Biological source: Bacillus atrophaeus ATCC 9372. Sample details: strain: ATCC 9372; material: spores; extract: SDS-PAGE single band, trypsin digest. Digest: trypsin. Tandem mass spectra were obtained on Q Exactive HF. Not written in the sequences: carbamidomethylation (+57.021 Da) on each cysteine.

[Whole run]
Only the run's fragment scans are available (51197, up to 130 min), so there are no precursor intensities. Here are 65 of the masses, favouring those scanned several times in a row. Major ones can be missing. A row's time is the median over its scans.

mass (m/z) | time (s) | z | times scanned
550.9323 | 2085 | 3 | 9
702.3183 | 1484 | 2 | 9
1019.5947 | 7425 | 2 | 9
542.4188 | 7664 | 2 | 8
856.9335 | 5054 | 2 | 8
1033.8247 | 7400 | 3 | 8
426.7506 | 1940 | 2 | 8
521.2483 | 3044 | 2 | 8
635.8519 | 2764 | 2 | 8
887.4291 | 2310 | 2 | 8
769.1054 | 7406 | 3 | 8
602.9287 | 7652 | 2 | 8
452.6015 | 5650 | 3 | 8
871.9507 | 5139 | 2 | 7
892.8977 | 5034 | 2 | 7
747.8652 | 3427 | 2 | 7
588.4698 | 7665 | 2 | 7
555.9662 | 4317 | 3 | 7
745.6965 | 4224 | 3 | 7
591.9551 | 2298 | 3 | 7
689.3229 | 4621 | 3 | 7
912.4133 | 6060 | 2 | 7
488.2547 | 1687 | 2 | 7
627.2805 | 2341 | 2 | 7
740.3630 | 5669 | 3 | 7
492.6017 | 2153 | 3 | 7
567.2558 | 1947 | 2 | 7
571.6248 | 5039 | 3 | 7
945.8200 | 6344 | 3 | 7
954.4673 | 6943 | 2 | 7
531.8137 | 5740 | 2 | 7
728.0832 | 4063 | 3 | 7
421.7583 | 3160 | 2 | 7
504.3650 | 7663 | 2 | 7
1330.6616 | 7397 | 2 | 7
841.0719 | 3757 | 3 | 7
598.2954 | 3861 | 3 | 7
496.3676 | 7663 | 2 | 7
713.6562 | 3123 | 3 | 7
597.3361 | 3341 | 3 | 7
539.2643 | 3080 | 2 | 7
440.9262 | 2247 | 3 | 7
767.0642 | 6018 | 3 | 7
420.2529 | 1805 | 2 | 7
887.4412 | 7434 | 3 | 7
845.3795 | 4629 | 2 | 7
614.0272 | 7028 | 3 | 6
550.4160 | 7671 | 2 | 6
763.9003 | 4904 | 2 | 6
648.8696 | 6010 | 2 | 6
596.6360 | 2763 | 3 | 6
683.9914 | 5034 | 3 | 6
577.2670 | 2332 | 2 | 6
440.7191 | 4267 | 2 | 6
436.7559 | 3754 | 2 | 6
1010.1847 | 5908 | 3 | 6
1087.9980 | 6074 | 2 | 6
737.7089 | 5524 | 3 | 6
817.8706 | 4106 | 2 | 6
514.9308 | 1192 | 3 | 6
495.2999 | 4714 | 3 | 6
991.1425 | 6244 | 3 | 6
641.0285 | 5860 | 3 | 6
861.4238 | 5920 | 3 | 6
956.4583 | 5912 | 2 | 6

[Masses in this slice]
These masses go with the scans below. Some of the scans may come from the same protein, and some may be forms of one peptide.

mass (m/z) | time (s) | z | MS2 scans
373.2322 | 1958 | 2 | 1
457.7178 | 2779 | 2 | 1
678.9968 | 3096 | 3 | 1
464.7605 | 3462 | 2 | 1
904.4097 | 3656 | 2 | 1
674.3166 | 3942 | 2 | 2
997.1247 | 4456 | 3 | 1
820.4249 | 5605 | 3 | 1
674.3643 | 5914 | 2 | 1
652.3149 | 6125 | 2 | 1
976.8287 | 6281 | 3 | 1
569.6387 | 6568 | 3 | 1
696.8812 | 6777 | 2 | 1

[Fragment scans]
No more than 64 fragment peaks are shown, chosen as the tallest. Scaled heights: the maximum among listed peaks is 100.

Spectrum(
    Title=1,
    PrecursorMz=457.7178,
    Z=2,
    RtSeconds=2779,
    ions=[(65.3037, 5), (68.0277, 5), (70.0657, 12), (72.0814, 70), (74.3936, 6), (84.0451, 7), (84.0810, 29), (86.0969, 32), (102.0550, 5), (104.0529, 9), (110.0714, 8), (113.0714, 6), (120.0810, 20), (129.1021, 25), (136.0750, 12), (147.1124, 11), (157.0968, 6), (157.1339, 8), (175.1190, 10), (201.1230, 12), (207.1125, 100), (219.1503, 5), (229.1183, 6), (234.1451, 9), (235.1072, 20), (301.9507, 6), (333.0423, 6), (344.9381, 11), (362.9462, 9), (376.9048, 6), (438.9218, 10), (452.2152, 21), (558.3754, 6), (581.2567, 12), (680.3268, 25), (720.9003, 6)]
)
Ions assigned:
147.1124  y1 +K
234.1451  y2 +S
452.2152  y4 +SM
581.2567  y5 +E
680.3268  y6 +V
235.1072  b2 +SF
129.1021  y1-H2O
207.1125  a2
201.1230  VE-CO internal
229.1183  VE internal
72.0814  immonium V
84.0451  immonium E-H2O
84.0810  immonium K-NH3
102.0550  immonium E
104.0529  immonium M
120.0810  immonium F
Putative IDs:
1. SFVESMSK (99%)
Source protein: Na+/H+ antiporter (BATR1942_03465, A0ABN3ZA87)

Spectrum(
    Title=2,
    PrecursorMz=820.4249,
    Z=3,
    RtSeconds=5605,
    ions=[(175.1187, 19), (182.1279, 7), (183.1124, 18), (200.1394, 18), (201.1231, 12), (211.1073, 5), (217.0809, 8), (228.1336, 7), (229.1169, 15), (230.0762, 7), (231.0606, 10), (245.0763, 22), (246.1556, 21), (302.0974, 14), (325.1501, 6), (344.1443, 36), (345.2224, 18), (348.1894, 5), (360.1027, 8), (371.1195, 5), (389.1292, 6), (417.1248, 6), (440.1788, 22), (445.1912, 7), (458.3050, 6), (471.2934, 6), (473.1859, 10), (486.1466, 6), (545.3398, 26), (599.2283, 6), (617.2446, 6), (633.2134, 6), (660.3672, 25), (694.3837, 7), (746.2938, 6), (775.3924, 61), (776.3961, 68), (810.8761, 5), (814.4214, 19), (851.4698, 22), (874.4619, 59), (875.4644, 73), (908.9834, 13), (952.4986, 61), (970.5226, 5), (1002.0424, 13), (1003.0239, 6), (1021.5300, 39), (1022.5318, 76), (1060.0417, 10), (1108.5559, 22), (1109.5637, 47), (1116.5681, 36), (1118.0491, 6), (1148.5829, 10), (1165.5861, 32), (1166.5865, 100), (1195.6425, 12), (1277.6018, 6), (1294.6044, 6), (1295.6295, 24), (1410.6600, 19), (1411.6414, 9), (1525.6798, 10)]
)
Ions assigned:
175.1187  y1 +R
345.2224  y3 +AV
458.3050  y4 +I
471.2934  y8++
694.3837  y12++
851.4698  y15++ +SQV
908.9834  y16++ +D
952.4986  y17++ +S
1002.0424  y18++ +V
1116.5681  y20++ +ND
228.1336  b2 +QV
211.1073  b2-NH3
325.1501  b3-NH3
440.1788  b4-NH3
200.1394  a2
814.4214  prec-H2O+++
Putative IDs:
1. QVNDVSDSQVMVTDDRVIIAVR (90%)
Source protein: Spore cortex protein (BATR1942_11680, A0ABM5LZT9)
Likely also present: LDDEGSFVDDSIVAR, 2+, precursor 819.38. Ions: b2 229.1169, y2 246.1556, b3 344.1443, b4 473.1859, y5 545.3398, b6 617.2446, y6 660.3672, y7 775.3924, y8 874.4619, y9 1021.5300, y10 1108.5559, y11 1165.5861

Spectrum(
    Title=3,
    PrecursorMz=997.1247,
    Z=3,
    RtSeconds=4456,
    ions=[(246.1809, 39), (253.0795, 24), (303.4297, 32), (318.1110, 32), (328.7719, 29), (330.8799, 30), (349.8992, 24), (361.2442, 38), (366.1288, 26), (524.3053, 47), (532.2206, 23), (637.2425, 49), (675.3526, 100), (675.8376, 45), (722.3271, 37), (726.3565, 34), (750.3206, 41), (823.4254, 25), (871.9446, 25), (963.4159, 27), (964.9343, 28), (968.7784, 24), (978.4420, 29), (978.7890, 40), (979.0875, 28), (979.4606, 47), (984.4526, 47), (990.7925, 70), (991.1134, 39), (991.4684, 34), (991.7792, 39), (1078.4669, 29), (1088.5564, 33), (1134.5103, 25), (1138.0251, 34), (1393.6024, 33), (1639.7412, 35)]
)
Ions assigned: nothing assigned
Putative IDs: none found

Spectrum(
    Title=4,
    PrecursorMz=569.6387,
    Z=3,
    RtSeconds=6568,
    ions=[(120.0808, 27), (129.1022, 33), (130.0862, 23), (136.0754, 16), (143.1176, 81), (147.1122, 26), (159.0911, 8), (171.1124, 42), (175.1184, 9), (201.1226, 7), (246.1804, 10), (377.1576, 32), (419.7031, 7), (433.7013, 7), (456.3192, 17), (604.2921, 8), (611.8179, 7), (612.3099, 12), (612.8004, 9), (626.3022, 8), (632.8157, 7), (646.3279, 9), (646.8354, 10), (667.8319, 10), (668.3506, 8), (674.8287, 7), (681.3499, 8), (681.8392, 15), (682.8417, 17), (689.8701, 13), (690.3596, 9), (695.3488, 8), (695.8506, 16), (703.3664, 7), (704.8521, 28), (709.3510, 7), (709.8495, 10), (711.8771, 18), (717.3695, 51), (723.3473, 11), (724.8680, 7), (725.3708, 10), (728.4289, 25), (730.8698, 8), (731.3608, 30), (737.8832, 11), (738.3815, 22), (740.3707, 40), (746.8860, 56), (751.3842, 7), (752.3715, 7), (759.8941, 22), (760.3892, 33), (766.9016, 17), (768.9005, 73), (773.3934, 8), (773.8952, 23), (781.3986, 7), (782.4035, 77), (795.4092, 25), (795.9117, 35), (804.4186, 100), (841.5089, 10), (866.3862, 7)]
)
Ions assigned: nothing assigned
Putative IDs: no confident match

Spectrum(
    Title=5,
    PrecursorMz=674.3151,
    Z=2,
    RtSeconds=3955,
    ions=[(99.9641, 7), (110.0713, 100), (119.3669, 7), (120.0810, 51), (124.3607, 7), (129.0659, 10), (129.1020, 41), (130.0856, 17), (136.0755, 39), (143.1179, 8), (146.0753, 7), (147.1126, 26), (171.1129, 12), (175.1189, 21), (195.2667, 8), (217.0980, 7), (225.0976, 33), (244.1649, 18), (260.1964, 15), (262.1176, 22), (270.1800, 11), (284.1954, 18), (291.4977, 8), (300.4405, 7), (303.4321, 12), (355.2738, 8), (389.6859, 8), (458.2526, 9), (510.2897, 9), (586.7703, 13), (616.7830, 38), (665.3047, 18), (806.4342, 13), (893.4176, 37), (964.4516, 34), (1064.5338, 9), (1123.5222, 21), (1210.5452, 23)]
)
Ions assigned:
147.1126  y1 +K
260.1964  y2 +L
510.2897  y4 +SY
1123.5222  y9
1210.5452  y10 +S
225.0976  b2 +HS
129.1020  y1-H2O
130.0856  y1-NH3
665.3047  prec-H2O++
110.0713  immonium H
120.0810  immonium F
136.0755  immonium Y
Putative IDs:
1. HSSESYFSYLK (99%)
Source protein: tRNA(Met) cytidine acetate ligase (tmcAL, A0ABM5LW53)

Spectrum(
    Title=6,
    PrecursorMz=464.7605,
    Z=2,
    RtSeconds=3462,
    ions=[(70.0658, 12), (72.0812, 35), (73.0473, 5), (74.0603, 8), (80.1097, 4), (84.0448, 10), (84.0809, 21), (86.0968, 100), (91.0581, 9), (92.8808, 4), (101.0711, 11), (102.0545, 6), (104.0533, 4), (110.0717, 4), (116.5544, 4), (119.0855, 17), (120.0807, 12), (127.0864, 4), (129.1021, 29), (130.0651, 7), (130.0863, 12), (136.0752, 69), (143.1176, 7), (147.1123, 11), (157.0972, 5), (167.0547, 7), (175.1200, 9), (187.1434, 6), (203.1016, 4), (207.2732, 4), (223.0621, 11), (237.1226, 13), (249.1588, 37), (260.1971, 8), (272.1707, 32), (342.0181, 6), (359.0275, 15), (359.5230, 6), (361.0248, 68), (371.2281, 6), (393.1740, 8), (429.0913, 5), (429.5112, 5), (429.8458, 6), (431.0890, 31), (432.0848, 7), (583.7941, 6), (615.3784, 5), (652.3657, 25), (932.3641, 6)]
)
Ions assigned: nothing assigned
Putative IDs: unidentified

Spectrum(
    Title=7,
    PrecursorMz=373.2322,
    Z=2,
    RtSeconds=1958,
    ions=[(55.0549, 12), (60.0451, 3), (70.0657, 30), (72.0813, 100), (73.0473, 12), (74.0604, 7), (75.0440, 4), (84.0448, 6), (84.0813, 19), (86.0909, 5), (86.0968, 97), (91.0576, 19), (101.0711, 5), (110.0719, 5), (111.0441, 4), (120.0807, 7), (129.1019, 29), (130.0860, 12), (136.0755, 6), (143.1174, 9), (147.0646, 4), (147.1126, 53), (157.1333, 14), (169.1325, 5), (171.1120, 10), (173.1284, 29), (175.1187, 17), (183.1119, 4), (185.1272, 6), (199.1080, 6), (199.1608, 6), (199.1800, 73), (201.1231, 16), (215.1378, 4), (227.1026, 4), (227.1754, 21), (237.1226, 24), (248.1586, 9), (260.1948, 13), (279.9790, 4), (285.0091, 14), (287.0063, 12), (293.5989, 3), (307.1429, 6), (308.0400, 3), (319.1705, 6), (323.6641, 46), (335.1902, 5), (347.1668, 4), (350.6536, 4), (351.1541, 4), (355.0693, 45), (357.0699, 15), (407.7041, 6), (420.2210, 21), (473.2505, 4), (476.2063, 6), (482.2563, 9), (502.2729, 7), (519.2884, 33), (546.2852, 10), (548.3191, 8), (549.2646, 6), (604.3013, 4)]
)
Ions assigned:
175.1187  y1 +R
319.1705  y3 +GS
420.2210  y4 +T
519.2884  y5 +V
227.1754  b2 +LI
199.1800  a2
60.0451  immonium S
72.0813  immonium V
74.0604  immonium T
86.0968  immonium L/I
Putative IDs:
1. LIVTGSR (90%)
Source protein: Na+/H+ antiporter (BATR1942_03465, A0ABN3ZA87)

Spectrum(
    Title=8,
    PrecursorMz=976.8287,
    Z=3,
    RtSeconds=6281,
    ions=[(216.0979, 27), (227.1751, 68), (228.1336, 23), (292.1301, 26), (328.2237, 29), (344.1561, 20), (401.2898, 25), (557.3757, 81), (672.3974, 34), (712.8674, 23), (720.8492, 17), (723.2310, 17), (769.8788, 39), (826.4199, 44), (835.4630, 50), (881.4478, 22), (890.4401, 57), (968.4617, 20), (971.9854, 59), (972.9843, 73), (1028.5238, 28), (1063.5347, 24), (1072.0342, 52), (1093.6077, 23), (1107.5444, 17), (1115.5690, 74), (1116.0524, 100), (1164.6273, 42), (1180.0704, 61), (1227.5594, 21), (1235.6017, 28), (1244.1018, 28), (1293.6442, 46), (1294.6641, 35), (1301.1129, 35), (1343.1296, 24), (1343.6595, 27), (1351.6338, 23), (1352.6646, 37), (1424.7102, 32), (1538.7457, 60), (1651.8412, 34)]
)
Ions assigned:
401.2898  y3 +ILR
557.3757  y5 +GV
672.3974  y6 +D
835.4630  y7 +Y
1164.6273  y10 +NSK
1293.6442  y11 +E
1424.7102  y12 +M
712.8674  y12++
1538.7457  y13 +N
769.8788  y13++
1651.8412  y14 +I
826.4199  y14++
890.4401  y15++ +Q
971.9854  y16++ +Y
1028.5238  y17++ +L
1072.0342  y18++ +S
1115.5690  y19++ +S
1180.0704  y20++ +E
1244.1018  y21++ +Q
1301.1129  y22++ +N
1351.6338  y23++ +T
227.1751  b2 +LL
328.2237  b3 +T
881.4478  y15-H2O++
1063.5347  y18-NH3++
1235.6017  y21-NH3++
1343.1296  y23-NH3++
216.0979  TN internal
228.1336  IN internal
344.1561  TNQ internal
Putative IDs:
1. LLTNQESSLYQINMENSKYDGVILR (99%)
Source protein: Na+/H+ antiporter (BATR1942_03465, A0ABN3ZA87)

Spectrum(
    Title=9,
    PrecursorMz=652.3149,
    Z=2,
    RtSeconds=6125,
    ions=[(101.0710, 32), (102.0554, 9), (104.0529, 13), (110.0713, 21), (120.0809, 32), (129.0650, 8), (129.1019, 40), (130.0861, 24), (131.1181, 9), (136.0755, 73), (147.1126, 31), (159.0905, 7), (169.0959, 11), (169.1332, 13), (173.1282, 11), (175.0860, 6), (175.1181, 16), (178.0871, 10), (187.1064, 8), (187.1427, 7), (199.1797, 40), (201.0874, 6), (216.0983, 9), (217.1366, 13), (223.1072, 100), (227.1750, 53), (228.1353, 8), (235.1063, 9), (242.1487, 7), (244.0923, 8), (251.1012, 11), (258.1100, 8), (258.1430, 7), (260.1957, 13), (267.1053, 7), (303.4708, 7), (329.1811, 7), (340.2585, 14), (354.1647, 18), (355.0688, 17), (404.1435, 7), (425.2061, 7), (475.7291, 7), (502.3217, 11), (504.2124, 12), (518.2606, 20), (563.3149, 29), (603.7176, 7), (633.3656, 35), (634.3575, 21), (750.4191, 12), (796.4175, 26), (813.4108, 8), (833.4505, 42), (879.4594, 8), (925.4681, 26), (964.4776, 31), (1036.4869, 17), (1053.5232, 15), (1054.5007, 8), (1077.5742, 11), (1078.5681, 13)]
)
Ions assigned:
147.1126  y1 +K
260.1957  y2 +L
502.3217  y4 +EL
633.3656  y5 +M
796.4175  y6 +Y
925.4681  y7 +E
1053.5232  y8 +Q
251.1012  b2 +SY
129.1019  y1-H2O
130.0861  y1-NH3
1036.4869  y8-NH3
518.2606  y8-H2O++
223.1072  a2
101.0710  immonium Q
102.0554  immonium E
104.0529  immonium M
136.0755  immonium Y
Putative IDs:
1. SYQEYMELLK (99%)
Source protein: tRNA(Met) cytidine acetate ligase (tmcAL, A0ABM5LW53)
Likely also present: LILMGAAAPAFTK, 2+, precursor 652.38. Ions: b2 227.1750, b3 340.2585, y5 563.3149, y6 634.3575, y9 833.4505, y11 1077.5742

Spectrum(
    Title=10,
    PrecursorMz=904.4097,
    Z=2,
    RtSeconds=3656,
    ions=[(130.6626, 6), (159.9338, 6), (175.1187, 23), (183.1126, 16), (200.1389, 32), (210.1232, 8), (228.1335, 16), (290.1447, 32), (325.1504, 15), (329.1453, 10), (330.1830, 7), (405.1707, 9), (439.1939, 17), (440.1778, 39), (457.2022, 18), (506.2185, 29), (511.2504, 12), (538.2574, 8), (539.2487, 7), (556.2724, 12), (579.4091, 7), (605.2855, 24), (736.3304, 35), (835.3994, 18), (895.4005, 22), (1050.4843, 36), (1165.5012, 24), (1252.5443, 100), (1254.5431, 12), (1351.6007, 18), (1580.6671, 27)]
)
Ions assigned:
175.1187  y1 +R
290.1447  y2 +D
405.1707  y3 +D
506.2185  y4 +T
605.2855  y5 +V
736.3304  y6 +M
835.3994  y7 +V
1050.4843  y9 +SQ
1165.5012  y10 +D
1252.5443  y11 +S
1351.6007  y12 +V
1580.6671  y14 +ND
228.1335  b2 +QV
457.2022  b4 +ND
556.2724  b5 +V
210.1232  b2-H2O
325.1504  b3-NH3
439.1939  b4-H2O
440.1778  b4-NH3
538.2574  b5-H2O
539.2487  b5-NH3
200.1389  a2
895.4005  prec-H2O++
329.1453  VND internal
330.1830  VMV internal
Putative IDs:
1. QVNDVSDSQVMVTDDR (99%)
Source protein: Spore cortex protein (BATR1942_11680, A0ABM5LZT9)

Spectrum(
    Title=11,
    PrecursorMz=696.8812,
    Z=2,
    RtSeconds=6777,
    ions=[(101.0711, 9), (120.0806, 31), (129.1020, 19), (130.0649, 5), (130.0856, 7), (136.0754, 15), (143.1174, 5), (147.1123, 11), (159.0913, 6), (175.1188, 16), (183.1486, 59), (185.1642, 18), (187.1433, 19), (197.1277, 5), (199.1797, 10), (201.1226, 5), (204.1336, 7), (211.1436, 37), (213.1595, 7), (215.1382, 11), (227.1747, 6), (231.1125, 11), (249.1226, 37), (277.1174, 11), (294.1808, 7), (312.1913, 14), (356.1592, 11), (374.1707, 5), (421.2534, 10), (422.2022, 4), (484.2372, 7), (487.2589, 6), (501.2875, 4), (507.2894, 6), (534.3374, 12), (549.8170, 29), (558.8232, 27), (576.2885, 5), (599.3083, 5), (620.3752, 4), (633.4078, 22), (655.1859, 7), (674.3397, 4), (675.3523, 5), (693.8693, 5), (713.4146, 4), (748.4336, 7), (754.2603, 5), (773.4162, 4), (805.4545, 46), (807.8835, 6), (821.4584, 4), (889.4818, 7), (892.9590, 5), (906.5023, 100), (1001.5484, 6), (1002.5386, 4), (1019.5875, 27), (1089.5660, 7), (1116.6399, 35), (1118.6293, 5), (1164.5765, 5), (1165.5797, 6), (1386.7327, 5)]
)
Ions assigned:
175.1188  y1 +R
421.2534  y3 +FV
534.3374  y4 +I
633.4078  y5 +V
748.4336  y6 +D
805.4545  y7 +G
906.5023  y8 +T
1019.5875  y9 +L
1116.6399  y10 +P
558.8232  y10++
277.1174  b2 +EF
374.1707  b3 +P
487.2589  b4 +L
889.4818  y8-NH3
501.2875  y9-H2O++
549.8170  y10-H2O++
356.1592  b3-H2O
249.1226  a2
183.1486  PL-CO internal
185.1642  VI-CO internal
187.1433  LT-CO internal
197.1277  LT-H2O internal
211.1436  PL internal
213.1595  VI internal
215.1382  LT internal
294.1808  PLT-H2O internal
312.1913  PLT internal
484.2372  PLTGD internal
120.0806  immonium F
Putative IDs:
1. EFPLTGDVIFVR (99%)
Source protein: Na+/H+ antiporter (BATR1942_03465, A0ABN3ZA87)

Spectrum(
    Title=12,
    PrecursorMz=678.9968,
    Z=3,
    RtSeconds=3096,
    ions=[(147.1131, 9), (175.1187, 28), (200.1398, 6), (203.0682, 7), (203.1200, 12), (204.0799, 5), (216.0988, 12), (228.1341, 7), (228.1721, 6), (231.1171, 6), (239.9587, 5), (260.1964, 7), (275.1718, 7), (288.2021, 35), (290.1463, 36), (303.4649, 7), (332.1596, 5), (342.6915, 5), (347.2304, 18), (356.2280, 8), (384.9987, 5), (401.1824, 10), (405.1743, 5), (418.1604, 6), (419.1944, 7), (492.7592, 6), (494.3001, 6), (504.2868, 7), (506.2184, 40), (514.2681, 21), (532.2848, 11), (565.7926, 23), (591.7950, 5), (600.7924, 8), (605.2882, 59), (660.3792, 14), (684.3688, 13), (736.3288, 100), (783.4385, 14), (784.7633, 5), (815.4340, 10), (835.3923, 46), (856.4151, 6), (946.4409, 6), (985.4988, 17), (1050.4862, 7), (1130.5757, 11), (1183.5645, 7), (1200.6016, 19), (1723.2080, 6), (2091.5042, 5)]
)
Against scan 10, this peptide measures about 227.16 Da heavier. Shared peaks include scan 10's y1, y2, y3, y4, y5, y6, y7 and y9. Shifted by that mass: that scan's b4 to 684.3688 (b6 here), b5 to 783.4385 (b7 here).
Ions assigned:
175.1187  y1 +R
290.1463  y2 +D
405.1743  y3 +D
506.2184  y4 +T
605.2882  y5 +V
736.3288  y6 +M
835.3923  y7 +V
1050.4862  y9 +SQ
228.1721  b2 +VK
356.2280  b3 +Q
684.3688  b6 +VND
342.6915  b6++
783.4385  b7 +V
985.4988  b9 +SD
1200.6016  b11 +SQ
600.7924  b11++
946.4409  y8-NH3
1183.5645  b11-NH3
591.7950  b11-H2O++
200.1398  QV-CO internal
203.0682  SD internal
203.1200  VM-CO internal
216.0988  SQ internal
228.1341  QV internal
231.1171  VM internal
418.1604  SDSQ internal
Putative IDs:
1. VKQVNDVSDSQVMVTDDR (99%)
Source protein: Spore cortex protein (BATR1942_11680, A0ABM5LZT9)

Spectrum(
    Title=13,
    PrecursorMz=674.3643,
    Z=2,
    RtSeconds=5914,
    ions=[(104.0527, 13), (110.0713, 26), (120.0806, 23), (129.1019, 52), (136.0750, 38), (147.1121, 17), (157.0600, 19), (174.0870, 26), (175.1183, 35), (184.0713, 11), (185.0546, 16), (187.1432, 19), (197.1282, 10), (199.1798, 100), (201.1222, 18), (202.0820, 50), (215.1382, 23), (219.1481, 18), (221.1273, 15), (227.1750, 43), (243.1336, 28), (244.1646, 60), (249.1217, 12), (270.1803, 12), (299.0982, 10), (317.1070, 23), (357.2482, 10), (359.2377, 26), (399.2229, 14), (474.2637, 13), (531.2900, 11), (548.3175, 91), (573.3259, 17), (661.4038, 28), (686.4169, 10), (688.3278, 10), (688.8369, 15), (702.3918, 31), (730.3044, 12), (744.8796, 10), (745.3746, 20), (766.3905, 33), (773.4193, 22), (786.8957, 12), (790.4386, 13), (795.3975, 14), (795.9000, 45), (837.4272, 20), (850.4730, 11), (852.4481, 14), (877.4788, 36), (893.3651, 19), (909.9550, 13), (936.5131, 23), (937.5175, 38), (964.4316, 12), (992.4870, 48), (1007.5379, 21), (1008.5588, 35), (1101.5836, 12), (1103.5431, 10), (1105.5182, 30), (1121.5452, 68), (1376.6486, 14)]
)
Ions assigned:
175.1183  y1 +R
548.3175  y4 +PYI
661.4038  y5 +I
790.4386  y6 +E
877.4788  y7 +S
1121.5452  y9 +ED
227.1750  b2 +LL
531.2900  y4-NH3
773.4193  y6-NH3
1103.5431  y9-H2O
199.1798  a2
136.0750  immonium Y
Putative IDs:
1. LLEDSEIPYIR (99%)
Source protein: tRNA(Met) cytidine acetate ligase (tmcAL, A0ABM5LW53)
Likely also present: NSDITIDDHASYIVDLAR, 3+, precursor 673.33. Ions: b2 202.0820, b3 317.1070, y3 359.2377, y4 474.2637, y6 686.4169, y8 936.5131

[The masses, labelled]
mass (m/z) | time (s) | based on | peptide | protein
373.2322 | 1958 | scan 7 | LIVTGSR | Na+/H+ antiporter (A0ABN3ZA87)
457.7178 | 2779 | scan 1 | SFVESMSK | Na+/H+ antiporter (A0ABN3ZA87)
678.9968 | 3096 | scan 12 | VKQVNDVSDSQVMVTDDR | Spore cortex protein (A0ABM5LZT9)
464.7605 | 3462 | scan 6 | unknown | -
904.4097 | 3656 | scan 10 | QVNDVSDSQVMVTDDR | Spore cortex protein (A0ABM5LZT9)
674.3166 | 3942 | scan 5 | HSSESYFSYLK | tmcAL
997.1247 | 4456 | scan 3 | unknown | -
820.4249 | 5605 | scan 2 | QVNDVSDSQVMVTDDRVIIAVR | Spore cortex protein (A0ABM5LZT9)
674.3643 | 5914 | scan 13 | LLEDSEIPYIR | tmcAL
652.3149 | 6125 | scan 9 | SYQEYMELLK | tmcAL
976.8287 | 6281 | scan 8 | LLTNQESSLYQINMENSKYDGVILR | Na+/H+ antiporter (A0ABN3ZA87)
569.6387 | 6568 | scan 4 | unknown | -
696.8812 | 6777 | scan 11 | EFPLTGDVIFVR | Na+/H+ antiporter (A0ABN3ZA87)

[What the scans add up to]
- Scans 1, 7, 8 and 11: 4 peptides of Na+/H+ antiporter (BATR1942_03465, A0ABN3ZA87). These scans cover residues 217-224, 538-574 and 596-602 of its 614 residues.
- Scans 2, 10 and 12: 3 peptides of Spore cortex protein (BATR1942_11680, A0ABM5LZT9). These scans cover residues 135-158 of its 202 residues.
- Scans 5, 9 and 13: 3 peptides of tRNA(Met) cytidine acetate ligase (tmcAL, A0ABM5LW53). These scans cover residues 245-255, 289-298 and 326-336 of its 415 residues.